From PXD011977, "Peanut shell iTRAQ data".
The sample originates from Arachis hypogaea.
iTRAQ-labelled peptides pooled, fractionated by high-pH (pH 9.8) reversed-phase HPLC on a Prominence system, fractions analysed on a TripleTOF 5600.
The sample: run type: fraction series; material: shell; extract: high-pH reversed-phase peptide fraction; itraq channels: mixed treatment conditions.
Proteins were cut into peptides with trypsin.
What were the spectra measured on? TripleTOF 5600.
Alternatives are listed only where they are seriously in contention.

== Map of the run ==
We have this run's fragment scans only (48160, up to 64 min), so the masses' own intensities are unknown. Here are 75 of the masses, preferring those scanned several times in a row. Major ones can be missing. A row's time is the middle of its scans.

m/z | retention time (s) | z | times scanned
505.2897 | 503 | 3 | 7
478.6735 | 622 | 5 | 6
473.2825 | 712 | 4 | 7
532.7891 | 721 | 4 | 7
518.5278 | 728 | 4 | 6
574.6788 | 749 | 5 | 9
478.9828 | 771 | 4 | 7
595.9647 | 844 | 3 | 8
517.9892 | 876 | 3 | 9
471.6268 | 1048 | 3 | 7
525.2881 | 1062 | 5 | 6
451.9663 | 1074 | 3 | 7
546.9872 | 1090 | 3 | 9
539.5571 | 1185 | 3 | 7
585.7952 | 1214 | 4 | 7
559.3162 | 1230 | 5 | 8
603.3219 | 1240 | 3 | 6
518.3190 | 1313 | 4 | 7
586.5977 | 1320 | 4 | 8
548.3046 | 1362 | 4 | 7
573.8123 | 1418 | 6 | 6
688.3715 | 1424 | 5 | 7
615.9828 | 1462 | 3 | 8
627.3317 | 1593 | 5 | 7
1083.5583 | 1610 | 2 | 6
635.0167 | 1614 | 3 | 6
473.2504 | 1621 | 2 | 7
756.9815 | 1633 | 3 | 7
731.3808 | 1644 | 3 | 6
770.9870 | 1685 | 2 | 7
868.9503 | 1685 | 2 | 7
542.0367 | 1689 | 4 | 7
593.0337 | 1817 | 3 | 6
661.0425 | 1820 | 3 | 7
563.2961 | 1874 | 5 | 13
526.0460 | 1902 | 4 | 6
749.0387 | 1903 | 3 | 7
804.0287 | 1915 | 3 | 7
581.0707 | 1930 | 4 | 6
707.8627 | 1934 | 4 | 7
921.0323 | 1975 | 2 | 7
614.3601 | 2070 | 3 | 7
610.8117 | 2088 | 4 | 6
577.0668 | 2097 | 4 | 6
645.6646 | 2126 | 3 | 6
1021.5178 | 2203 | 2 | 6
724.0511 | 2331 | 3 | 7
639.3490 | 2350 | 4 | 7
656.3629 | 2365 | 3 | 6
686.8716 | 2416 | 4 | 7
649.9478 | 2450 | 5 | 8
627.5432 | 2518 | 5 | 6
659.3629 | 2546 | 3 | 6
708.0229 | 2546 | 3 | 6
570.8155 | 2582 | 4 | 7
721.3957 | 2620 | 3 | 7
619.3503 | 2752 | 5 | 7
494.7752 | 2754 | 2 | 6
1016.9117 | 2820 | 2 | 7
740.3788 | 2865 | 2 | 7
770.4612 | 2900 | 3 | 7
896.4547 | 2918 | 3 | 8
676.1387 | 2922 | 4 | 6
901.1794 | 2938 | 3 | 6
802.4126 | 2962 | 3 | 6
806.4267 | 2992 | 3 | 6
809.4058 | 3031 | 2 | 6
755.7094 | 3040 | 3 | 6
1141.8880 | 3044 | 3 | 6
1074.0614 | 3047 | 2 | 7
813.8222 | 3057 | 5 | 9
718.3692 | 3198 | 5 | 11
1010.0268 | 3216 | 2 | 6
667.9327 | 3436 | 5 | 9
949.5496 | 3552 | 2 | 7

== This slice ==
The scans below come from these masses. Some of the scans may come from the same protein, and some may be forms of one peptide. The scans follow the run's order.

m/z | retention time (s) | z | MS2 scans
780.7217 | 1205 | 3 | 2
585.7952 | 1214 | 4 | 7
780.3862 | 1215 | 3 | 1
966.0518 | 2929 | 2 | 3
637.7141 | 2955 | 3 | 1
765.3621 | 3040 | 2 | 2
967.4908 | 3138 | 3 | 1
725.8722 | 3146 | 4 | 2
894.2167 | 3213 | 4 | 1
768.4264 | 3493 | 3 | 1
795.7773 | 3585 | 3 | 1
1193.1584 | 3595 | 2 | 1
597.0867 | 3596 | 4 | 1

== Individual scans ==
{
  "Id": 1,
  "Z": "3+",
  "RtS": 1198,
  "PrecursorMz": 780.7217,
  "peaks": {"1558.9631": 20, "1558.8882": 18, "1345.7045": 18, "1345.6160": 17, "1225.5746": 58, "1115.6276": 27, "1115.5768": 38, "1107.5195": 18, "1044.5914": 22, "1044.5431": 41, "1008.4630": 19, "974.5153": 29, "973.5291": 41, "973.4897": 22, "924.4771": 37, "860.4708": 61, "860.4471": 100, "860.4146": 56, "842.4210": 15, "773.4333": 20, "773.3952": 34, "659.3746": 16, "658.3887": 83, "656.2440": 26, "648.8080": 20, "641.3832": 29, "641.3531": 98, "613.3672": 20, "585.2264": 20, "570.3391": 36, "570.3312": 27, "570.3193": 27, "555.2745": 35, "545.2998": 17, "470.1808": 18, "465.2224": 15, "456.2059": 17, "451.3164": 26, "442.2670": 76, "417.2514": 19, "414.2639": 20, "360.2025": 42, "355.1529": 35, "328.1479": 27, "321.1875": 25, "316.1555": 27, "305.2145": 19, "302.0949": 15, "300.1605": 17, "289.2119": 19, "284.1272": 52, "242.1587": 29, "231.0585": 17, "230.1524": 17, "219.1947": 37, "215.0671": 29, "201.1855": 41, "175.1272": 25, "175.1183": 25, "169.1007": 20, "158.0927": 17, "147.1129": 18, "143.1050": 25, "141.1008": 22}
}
Shortlist:
  [+304.2054]-HQAPADAN[+0.9840]DAALSDLQLER [0.45]
  [+304.2054]-HQAPADAN[+0.9840]DAAISDLQLER [0.45]
The I/L forms fit the peaks equally well.
Peaks accounted for (top candidate): 158.0927 is y1-NH3, 175.1183 is y1, 305.2145 is tag ion, 321.1875 is b3(2+), 417.2514 is y3, 442.2670 is b1, 545.2998 is y4, 570.3312 is b2, 613.3672 is a3, 641.3531 is y5-NH3, 648.8080 is b10(2+), 658.3887 is y5, 860.4471 is y7, 924.4771 is b6, 973.5291 is y8, 1225.5746 is b9

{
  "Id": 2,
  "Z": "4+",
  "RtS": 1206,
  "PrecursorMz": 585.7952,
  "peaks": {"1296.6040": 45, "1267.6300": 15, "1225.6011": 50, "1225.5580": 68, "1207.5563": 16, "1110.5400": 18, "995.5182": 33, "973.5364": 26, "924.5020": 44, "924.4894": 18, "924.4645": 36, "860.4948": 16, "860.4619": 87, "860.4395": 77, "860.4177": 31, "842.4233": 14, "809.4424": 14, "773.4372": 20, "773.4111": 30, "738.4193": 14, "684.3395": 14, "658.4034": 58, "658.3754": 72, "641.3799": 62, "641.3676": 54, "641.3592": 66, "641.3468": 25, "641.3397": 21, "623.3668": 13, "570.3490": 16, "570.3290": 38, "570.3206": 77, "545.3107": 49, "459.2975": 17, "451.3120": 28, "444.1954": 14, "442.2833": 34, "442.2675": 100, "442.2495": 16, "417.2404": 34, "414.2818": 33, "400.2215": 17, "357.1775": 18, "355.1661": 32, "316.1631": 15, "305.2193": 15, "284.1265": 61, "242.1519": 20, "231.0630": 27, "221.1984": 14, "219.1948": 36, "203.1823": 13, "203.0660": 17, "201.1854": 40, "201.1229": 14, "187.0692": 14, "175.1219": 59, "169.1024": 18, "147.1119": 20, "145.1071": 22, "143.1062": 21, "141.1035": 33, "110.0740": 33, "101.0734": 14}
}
Shortlist:
  [+304.2054]-HQAPADAN[+0.9840]DAALSDLQLER [0.40]
  [+304.2054]-HQAPADAN[+0.9840]DAAISDLQLER [0.40]
  [+304.2054]-HQAPADANDAALSDLQLER with an M+1 precursor [0.20]
Peaks accounted for (top candidate): 110.0740 is immonium H, 175.1219 is y1, 187.0692 is AD internal, 201.1229 is LS internal, 203.0660 is SD internal, 357.1775 is DLQ internal, 400.2215 is y3-NH3, 414.2818 is a1, 417.2404 is y3, 442.2675 is b1, 545.3107 is y4, 570.3290 is b2, 623.3668 is b3-H2O, 641.3592 is y5-NH3, 641.3676 is b3, 658.3754 is y5, 684.3395 is b11(2+), 738.4193 is b4, 773.4111 is y6, 809.4424 is b5, 842.4233 is y7-H2O, 860.4395 is y7, 924.4894 is b6, 973.5364 is y8, 995.5182 is b7, 1110.5400 is b8, 1207.5563 is b9-H2O, 1225.5580 is b9, 1296.6040 is b10

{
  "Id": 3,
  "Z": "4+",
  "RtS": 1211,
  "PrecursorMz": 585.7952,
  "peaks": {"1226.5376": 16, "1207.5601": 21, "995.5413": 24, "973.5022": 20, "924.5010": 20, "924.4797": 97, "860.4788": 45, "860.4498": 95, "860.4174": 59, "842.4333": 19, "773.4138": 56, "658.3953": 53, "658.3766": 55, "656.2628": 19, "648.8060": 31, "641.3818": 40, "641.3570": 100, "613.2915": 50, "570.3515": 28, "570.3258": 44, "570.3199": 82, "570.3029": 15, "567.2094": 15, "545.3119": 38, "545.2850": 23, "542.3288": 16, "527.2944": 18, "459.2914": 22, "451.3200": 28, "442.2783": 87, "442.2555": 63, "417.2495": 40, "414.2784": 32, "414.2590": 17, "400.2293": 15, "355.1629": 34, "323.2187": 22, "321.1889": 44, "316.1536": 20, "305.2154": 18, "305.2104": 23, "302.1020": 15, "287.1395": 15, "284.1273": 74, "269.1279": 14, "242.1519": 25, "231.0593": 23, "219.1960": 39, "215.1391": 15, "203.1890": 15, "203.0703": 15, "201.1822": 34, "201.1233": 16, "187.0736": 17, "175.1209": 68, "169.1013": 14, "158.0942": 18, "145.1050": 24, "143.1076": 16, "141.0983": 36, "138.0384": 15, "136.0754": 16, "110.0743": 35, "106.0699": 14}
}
Shortlist:
  [+304.2054]-HQAPADAN[+0.9840]DAALSDLQLER [0.45]
  [+304.2054]-HQAPADAN[+0.9840]DAAISDLQLER [0.45]
The I/L forms fit the peaks equally well.
Peaks accounted for (top candidate): 158.0942 is y1-NH3, 175.1209 is y1, 187.0736 is AD internal, 201.1233 is LS internal, 242.1519 is LQ internal, 284.1273 is PAD internal, 287.1395 is y2-NH3, 302.1020 is DAN[+0.9840] internal, 305.2154 is tag ion, 316.1536 is LSD internal, 321.1889 is b3(2+), 355.1629 is APAD internal, 414.2784 is a1, 417.2495 is y3, 442.2783 is b1, 527.2944 is y4-H2O, 542.3288 is a2, 545.3119 is y4, 570.3258 is b2, 613.2915 is b9(2+), 641.3570 is b3, 648.8060 is b10(2+), 658.3953 is y5, 773.4138 is y6, 842.4333 is y7-H2O, 860.4498 is y7, 924.4797 is b6, 1207.5601 is b9-H2O

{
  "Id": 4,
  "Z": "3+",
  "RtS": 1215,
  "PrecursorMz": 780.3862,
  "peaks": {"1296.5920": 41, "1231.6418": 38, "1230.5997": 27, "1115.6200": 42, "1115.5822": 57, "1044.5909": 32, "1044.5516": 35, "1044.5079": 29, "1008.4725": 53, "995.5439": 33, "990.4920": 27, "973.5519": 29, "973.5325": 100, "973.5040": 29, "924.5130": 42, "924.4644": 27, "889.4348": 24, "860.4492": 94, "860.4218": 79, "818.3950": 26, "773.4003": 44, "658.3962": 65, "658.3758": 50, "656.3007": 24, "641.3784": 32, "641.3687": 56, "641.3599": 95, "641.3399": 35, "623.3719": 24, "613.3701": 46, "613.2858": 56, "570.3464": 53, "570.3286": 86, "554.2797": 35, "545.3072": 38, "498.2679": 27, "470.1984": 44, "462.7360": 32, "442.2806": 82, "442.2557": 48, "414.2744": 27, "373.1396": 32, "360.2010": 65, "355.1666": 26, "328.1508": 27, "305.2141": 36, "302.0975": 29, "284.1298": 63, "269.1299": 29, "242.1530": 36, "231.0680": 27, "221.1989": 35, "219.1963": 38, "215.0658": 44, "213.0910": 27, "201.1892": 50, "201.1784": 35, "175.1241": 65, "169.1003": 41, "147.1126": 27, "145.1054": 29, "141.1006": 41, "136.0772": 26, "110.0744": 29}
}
Shortlist:
  [+304.2054]-HQAPADANDAALSDLQLER [0.50]
  [+304.2054]-HQAPADANDAAISDLQLER [0.50]
The I/L forms fit the peaks equally well.
Peaks accounted for (top candidate): 305.2141 is tag ion, 414.2744 is a1, 498.2679 is b7(2+), 545.3072 is y4, 570.3286 is b2, 613.3701 is a3, 641.3599 is y5-NH3, 641.3687 is b3, 658.3962 is y5, 773.4003 is y6, 860.4492 is y7, 889.4348 is b15-NH3(2+), 973.5325 is y8, 1044.5516 is y9, 1115.6200 is y10

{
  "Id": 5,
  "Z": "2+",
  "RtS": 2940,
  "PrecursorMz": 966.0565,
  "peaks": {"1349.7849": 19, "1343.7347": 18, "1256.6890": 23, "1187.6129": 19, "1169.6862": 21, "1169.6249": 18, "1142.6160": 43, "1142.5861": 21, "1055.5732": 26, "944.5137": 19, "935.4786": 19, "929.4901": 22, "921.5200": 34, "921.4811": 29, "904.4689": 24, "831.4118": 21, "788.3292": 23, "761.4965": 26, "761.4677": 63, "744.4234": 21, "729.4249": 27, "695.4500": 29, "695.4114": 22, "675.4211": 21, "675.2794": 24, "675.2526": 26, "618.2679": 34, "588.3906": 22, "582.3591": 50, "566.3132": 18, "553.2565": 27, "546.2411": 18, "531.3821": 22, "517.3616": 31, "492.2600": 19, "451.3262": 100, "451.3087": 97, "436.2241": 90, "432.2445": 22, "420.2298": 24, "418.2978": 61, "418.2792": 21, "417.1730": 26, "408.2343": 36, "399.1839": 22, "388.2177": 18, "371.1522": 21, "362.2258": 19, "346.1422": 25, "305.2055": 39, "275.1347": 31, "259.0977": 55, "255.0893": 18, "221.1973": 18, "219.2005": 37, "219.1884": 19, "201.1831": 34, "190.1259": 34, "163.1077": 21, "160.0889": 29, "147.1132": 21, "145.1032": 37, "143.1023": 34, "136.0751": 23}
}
Shortlist:
  [+304.2054]-LVASSPVMLFMK[+304.2054] [0.99]
Peaks accounted for: 418.2978 is b1, 451.3262 is y1, 517.3616 is b2, 582.3591 is y2, 588.3906 is b3, 675.4211 is b4, 729.4249 is y3, 1055.5732 is y6-NH3, 1169.6862 is y7, 1256.6890 is y8, 1343.7347 is y9, 1349.7849 is b10

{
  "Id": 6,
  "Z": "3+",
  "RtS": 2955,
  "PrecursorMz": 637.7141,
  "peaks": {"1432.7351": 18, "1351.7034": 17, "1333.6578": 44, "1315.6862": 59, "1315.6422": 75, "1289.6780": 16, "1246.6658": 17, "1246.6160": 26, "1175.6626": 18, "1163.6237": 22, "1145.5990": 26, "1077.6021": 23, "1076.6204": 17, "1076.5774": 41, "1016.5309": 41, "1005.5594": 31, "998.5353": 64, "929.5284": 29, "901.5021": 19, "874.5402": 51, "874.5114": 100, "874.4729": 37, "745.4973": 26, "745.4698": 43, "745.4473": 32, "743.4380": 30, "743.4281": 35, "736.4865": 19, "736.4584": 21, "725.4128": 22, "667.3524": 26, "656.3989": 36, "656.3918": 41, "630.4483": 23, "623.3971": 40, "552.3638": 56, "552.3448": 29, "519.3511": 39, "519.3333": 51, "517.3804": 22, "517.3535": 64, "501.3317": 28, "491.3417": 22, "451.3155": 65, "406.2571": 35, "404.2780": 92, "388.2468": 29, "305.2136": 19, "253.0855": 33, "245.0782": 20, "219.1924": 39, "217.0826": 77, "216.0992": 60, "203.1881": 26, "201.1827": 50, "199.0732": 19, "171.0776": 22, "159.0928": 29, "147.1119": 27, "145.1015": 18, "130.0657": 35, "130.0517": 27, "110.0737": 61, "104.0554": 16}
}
Shortlist:
  [+304.2054]-VLLDEMAVIATK[+304.2054] [0.99]
Peaks accounted for: 104.0554 is immonium M, 305.2136 is tag ion, 404.2780 is b1, 451.3155 is y1, 517.3535 is b2, 552.3638 is y2, 623.3971 is y3, 630.4483 is b3, 736.4865 is y4, 745.4698 is b4, 874.5114 is b5, 1005.5594 is b6, 1076.5774 is b7, 1175.6626 is b8

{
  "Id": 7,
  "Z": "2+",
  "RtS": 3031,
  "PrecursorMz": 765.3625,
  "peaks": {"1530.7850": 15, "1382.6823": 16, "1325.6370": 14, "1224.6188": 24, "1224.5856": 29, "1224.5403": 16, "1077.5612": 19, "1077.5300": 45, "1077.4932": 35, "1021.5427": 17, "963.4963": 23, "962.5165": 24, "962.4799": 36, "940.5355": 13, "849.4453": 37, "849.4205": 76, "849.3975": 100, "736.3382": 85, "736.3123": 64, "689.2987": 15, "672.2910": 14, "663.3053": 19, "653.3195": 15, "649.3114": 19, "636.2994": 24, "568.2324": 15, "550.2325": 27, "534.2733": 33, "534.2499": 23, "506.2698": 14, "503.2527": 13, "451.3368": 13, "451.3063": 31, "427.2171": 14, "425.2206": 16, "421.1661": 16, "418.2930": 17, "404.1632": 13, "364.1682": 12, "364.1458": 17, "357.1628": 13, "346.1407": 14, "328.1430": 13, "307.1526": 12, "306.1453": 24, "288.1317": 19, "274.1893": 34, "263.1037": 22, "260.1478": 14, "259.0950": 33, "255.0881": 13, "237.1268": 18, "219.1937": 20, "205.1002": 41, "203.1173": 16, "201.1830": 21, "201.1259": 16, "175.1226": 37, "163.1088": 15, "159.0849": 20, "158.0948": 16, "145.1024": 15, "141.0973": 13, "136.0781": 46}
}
Shortlist:
  FGTFDILSDMEVR [0.99]
Peaks accounted for: 158.0948 is y1-NH3, 175.1226 is y1, 205.1002 is b2, 274.1893 is y2, 288.1317 is b3-H2O, 306.1453 is b3, 425.2206 is y7(2+), 534.2733 is y4, 550.2325 is b5-H2O, 568.2324 is b5, 649.3114 is y5, 663.3053 is b6-H2O, 736.3382 is y6, 849.4205 is y7, 962.4799 is y8, 1077.5300 is y9, 1224.5856 is y10, 1325.6370 is y11, 1382.6823 is y12

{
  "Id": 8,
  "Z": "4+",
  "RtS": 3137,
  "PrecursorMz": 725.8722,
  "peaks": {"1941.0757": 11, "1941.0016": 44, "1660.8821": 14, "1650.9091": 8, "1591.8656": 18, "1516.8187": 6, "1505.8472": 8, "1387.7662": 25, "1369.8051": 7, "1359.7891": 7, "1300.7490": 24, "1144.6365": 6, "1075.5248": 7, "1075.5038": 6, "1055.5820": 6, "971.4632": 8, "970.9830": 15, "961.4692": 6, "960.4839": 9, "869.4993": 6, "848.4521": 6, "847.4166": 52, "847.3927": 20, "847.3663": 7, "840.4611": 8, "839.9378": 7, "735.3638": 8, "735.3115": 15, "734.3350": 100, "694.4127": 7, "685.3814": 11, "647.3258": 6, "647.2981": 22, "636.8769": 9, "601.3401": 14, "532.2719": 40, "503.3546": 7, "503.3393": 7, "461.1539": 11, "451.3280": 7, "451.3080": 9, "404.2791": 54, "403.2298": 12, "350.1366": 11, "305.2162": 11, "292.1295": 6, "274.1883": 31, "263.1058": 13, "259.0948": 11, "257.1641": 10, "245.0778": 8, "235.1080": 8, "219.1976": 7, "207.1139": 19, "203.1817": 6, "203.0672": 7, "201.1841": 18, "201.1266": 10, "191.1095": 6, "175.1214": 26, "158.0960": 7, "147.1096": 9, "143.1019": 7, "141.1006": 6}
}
Shortlist:
  [+304.2054]-VVGALRDEGVSFGSFDILSDEEVR [0.99]
Peaks accounted for: 175.1214 is y1, 203.0672 is SD internal, 207.1139 is SF-CO internal, 235.1080 is SF internal, 245.0778 is DE internal, 257.1641 is y2-NH3, 274.1883 is y2, 292.1295 is SFG internal, 350.1366 is SFD internal, 403.2298 is y3, 404.2791 is b1, 461.1539 is SDEE internal, 503.3546 is b2, 532.2719 is y4, 601.3401 is b9(2+), 647.2981 is y5, 685.3814 is b11-H2O(2+), 734.3350 is y6, 847.4166 is y7, 960.4839 is y8, 1075.5248 is y9, 1300.7490 is b10, 1359.7891 is a11, 1387.7662 is b11, 1516.8187 is b12-H2O, 1591.8656 is b13, 1660.8821 is b14-H2O, 1941.0016 is b16

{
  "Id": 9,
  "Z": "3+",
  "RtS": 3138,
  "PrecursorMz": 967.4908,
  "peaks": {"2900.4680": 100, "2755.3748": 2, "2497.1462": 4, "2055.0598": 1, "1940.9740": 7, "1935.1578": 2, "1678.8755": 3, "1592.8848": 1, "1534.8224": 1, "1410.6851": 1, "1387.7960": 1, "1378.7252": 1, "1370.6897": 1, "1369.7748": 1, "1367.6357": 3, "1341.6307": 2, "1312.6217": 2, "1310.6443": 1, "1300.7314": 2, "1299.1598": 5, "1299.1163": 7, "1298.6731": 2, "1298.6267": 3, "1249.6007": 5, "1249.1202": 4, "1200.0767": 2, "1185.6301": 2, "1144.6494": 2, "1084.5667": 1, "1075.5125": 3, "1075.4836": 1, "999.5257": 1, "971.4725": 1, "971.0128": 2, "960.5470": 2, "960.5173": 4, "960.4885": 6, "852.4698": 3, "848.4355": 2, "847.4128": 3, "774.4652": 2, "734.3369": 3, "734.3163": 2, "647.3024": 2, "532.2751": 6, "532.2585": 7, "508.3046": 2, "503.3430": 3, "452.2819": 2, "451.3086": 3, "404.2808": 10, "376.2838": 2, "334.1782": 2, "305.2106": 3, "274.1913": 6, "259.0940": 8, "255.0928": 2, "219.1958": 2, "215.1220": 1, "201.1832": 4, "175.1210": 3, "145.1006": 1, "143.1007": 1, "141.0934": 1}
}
The same neutral mass as scan 8, at another charge and at about the same time. Shared peaks include that scan's y1, y2, y4, y5, y6, y7, y8 and y9.
Shortlist:
  [+304.2054]-VVGALRDEGVSFGSFDILSDEEVR [0.99]
Peaks accounted for: 175.1210 is y1, 274.1913 is y2, 305.2106 is tag ion, 376.2838 is a1, 404.2808 is b1, 503.3430 is b2, 508.3046 is b7(2+), 532.2751 is y4, 647.3024 is y5, 734.3369 is y6, 847.4128 is y7, 960.4885 is y8, 971.0128 is b16(2+), 1075.5125 is y9, 1144.6494 is b8, 1249.1202 is y23(2+), 1300.7314 is b10, 1369.7748 is b11-H2O, 1387.7960 is b11, 1534.8224 is b12, 1678.8755 is b14, 1940.9740 is b16, 2900.4680 is precursor

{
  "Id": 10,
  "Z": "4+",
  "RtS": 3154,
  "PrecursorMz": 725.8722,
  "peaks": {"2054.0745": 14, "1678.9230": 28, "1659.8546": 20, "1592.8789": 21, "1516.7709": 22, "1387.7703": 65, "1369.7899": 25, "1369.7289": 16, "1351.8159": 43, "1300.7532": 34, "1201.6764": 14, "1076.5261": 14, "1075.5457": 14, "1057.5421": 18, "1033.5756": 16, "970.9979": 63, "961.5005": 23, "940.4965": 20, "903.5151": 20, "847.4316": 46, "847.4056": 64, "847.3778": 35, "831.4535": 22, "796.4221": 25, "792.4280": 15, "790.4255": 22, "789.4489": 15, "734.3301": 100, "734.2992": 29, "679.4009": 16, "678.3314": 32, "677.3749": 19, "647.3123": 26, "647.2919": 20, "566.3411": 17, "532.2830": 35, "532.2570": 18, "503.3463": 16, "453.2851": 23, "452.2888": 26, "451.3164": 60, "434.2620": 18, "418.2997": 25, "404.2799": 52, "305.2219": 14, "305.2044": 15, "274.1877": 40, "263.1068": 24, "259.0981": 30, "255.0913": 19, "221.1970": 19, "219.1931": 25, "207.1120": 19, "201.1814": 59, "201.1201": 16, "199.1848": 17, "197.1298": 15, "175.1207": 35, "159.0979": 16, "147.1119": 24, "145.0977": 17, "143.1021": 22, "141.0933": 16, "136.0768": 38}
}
Same precursor as scan 8 and at about the same time. The peaks in common include that scan's b11, y1, y2, y4, y5, y6, y7 and y9.
Shortlist:
  [+304.2054]-VVGALRDEGVSFGSFDILSDEEVR [0.99]
Peaks accounted for: 175.1207 is y1, 274.1877 is y2, 404.2799 is b1, 503.3463 is b2, 532.2830 is y4, 647.2919 is y5, 734.3301 is y6, 831.4535 is b14-NH3(2+), 847.4056 is y7, 970.9979 is b16(2+), 1075.5457 is y9, 1201.6764 is b9, 1300.7532 is b10, 1369.7899 is b11-H2O, 1387.7703 is b11, 1678.9230 is b14, 2054.0745 is b17

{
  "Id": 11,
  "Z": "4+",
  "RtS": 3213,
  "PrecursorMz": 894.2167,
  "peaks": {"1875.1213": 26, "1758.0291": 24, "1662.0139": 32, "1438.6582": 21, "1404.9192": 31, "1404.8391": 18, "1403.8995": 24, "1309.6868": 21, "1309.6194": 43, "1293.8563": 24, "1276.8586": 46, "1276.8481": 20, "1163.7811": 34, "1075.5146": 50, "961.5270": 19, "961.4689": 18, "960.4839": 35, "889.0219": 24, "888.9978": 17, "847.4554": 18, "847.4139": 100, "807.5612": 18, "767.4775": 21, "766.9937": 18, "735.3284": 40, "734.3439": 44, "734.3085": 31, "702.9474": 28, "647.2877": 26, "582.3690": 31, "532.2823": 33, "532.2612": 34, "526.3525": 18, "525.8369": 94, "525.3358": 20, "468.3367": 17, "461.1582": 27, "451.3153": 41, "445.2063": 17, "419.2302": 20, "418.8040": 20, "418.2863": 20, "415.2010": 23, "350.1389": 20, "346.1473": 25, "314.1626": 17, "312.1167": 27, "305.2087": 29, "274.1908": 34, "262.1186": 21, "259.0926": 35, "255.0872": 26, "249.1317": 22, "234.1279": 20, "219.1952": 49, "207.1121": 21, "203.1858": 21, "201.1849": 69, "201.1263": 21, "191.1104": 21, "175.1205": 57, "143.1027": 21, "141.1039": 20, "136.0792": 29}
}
Shortlist:
  [+304.2054]-K[+304.2054]VVDILQQENVNFESFDILSDEEVR [0.99]
Peaks accounted for: 175.1205 is y1, 259.0926 is EE internal, 262.1186 is NF internal, 274.1908 is y2, 415.2010 is y7-H2O(2+), 468.3367 is b3(2+), 525.8369 is b4(2+), 532.2823 is y4, 647.2877 is y5, 702.9474 is b7(2+), 734.3439 is y6, 766.9937 is b8(2+), 847.4139 is y7, 960.4839 is y8, 1075.5146 is y9, 1163.7811 is b5, 1276.8481 is b6, 1309.6194 is y11, 1404.9192 is b7, 1438.6582 is y12, 1662.0139 is b9, 1758.0291 is b10-H2O, 1875.1213 is b11

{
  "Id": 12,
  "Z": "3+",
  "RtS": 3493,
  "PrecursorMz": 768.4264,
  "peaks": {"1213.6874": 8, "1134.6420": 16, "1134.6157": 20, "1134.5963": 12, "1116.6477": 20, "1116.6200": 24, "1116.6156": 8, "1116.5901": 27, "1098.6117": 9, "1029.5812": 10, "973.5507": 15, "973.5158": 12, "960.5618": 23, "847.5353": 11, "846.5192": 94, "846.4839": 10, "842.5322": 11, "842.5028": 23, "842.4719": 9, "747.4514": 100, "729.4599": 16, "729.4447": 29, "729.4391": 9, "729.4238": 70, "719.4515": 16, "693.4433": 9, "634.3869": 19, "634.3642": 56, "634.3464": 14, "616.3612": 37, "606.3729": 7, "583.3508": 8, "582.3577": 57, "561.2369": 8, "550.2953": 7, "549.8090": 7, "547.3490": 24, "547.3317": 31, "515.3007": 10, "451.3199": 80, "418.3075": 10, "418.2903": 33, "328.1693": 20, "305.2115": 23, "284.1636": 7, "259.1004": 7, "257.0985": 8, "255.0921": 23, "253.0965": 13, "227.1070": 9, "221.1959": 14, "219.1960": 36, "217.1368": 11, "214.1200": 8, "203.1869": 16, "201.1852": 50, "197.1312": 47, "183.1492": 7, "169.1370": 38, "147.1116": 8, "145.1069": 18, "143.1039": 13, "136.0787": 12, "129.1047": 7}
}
Shortlist:
  [+304.2054]-LESLVNSSPVMLFMK[+304.2054] [0.99]
Peaks accounted for: 305.2115 is tag ion, 328.1693 is PVM internal, 418.2903 is b1, 451.3199 is y1, 547.3317 is b2, 582.3577 is y2, 606.3729 is a3, 616.3612 is b3-H2O, 634.3642 is b3, 719.4515 is a4, 729.4238 is y3, 729.4447 is b4-H2O, 747.4514 is b4, 842.5028 is y4, 846.5192 is b5, 960.5618 is b6, 973.5507 is y5, 1029.5812 is b7-H2O, 1116.6200 is b8-H2O, 1134.6420 is b8, 1213.6874 is b9-H2O

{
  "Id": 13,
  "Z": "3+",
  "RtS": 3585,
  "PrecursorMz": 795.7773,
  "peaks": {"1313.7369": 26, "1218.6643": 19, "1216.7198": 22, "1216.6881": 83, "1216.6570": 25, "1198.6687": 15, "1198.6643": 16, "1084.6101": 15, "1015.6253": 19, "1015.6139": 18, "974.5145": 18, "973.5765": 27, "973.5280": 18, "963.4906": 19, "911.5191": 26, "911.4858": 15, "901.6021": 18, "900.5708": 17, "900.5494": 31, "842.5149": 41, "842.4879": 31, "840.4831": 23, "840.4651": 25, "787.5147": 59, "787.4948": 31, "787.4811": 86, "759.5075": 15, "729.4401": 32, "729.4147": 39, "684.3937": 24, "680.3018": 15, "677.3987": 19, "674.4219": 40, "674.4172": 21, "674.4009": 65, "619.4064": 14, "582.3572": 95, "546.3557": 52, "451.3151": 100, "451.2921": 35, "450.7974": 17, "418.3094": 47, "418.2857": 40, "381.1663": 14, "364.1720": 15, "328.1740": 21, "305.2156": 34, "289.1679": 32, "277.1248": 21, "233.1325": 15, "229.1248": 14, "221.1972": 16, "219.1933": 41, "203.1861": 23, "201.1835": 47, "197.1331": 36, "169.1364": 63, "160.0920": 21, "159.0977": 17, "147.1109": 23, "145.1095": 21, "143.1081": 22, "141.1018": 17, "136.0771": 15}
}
Shortlist:
  [+304.2054]-LQQLIDSNPVMLFMK[+304.2054] [0.99]
Peaks accounted for: 451.3151 is y1, 546.3557 is b2, 582.3572 is y2, 674.4172 is b3, 729.4147 is y3, 759.5075 is a4, 787.4948 is b4, 842.5149 is y4, 900.5708 is b5, 911.4858 is y13-H2O(2+), 1015.6139 is b6, 1084.6101 is b7-H2O, 1198.6687 is b8-H2O, 1216.6881 is b8, 1313.7369 is b9

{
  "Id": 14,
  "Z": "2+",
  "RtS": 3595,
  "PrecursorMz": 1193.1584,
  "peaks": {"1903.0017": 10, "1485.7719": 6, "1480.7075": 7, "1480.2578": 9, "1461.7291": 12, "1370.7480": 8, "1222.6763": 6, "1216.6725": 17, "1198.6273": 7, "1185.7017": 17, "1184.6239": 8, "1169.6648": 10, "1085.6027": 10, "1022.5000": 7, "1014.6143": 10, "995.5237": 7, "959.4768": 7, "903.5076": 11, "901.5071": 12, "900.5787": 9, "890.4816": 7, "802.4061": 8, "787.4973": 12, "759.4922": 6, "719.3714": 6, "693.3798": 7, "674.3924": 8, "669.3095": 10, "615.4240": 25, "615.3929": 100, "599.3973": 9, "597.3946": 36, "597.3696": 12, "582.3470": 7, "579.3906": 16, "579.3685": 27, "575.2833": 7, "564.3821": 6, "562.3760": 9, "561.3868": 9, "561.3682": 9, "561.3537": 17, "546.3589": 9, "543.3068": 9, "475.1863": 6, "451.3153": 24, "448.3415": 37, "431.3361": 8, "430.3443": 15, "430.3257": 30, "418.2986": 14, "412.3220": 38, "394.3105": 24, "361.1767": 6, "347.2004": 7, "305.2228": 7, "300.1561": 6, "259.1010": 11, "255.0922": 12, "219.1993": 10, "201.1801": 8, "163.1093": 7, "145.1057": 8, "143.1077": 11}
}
The same neutral mass as scan 13, in a different charge state and at about the same time. Shared peaks include that scan's b2, b4, b5, b8 and y1.
Shortlist:
  [+304.2054]-LQQLIDSNPVMLFMK[+304.2054] [0.90]
Peaks accounted for: 418.2986 is b1, 451.3153 is y1, 546.3589 is b2, 787.4973 is b4, 900.5787 is b5, 1085.6027 is b7-NH3, 1169.6648 is y7, 1216.6725 is b8, 1370.7480 is y9, 1485.7719 is y10

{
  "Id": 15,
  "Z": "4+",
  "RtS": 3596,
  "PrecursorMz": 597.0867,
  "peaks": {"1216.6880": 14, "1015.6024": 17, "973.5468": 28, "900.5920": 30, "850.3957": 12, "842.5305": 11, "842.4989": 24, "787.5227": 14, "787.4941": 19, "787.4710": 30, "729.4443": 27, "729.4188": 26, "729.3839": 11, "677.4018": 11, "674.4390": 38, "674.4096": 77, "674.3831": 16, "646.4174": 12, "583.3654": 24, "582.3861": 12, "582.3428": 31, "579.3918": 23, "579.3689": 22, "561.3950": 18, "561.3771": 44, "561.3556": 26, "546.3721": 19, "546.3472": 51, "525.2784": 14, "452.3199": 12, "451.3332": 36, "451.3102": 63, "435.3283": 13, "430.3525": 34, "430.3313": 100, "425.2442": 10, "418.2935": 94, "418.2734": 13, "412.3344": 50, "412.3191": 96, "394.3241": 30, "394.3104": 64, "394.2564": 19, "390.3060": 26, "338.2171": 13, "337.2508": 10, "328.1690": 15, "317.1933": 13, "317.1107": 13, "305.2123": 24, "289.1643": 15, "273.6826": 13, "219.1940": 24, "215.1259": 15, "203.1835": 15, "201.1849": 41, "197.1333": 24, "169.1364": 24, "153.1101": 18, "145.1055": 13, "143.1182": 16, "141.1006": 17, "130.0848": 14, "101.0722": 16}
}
The same neutral mass as scan 13, in a different charge state and at about the same time. The peaks in common include scan 13's b2, b3, b4, b6, b8, y1, y3 and y4.
Shortlist:
  [+304.2054]-LQQLIDSNPVMLFMK[+304.2054] [0.99]
Peaks accounted for: 305.2123 is tag ion, 328.1690 is PVM internal, 390.3060 is a1, 418.2935 is b1, 451.3102 is y1, 546.3472 is b2, 646.4174 is a3, 674.4096 is b3, 729.4188 is y3, 787.4941 is b4, 842.4989 is y4, 900.5920 is b5, 973.5468 is y5, 1015.6024 is b6, 1216.6880 is b8

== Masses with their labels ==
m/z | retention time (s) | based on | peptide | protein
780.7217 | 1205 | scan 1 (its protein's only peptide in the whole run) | [+304.2054]-HQAPADAN[+0.9840]DAALSDLQLER (I or L uncertain) | Tubulin beta chain (A0A444YG88) (rests on one peptide)
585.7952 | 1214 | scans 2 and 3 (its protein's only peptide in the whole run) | [+304.2054]-HQAPADAN[+0.9840]DAALSDLQLER (I or L uncertain) | Tubulin beta chain (A0A444YG88) (rests on one peptide)
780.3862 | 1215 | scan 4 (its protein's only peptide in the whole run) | [+304.2054]-HQAPADANDAALSDLQLER (I or L uncertain) | Tubulin beta chain (A0A444YG88) (rests on one peptide)
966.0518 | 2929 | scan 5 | [+304.2054]-LVASSPVMLFMK[+304.2054] | Thioredoxin domain-containing protein (A0A445DR51)
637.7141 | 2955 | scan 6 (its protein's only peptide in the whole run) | [+304.2054]-VLLDEMAVIATK[+304.2054] | phosphoenolpyruvate carboxylase (A0A445ACW6) (rests on one peptide)
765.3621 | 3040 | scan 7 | FGTFDILSDMEVR | Thioredoxin domain-containing protein (A0A445DR51)
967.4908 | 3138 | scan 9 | [+304.2054]-VVGALRDEGVSFGSFDILSDEEVR | Thioredoxin domain-containing protein (A0A445DR51)
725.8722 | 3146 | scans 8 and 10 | [+304.2054]-VVGALRDEGVSFGSFDILSDEEVR | Thioredoxin domain-containing protein (A0A445DR51)
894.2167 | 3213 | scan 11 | [+304.2054]-K[+304.2054]VVDILQQENVNFESFDILSDEEVR | Thioredoxin domain-containing protein (A0A445DR51)
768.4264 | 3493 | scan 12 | [+304.2054]-LESLVNSSPVMLFMK[+304.2054] | Thioredoxin domain-containing protein (A0A445DR51)
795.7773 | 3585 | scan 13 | [+304.2054]-LQQLIDSNPVMLFMK[+304.2054] | Thioredoxin domain-containing protein (A0A445DR51)
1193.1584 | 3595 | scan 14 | [+304.2054]-LQQLIDSNPVMLFMK[+304.2054] | Thioredoxin domain-containing protein (A0A445DR51)
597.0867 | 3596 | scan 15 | [+304.2054]-LQQLIDSNPVMLFMK[+304.2054] | Thioredoxin domain-containing protein (A0A445DR51)

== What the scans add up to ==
- Scans 5, 7, 8, 9, 10, 11, 12, 13, 14 and 15: 6 peptides of Thioredoxin domain-containing protein (Ahy_A03g011579, A0A445DR51). These scans cover residues 161-175, 200-212, 290-304, 317-341, 400-411 and 425-448 of its 491 residues.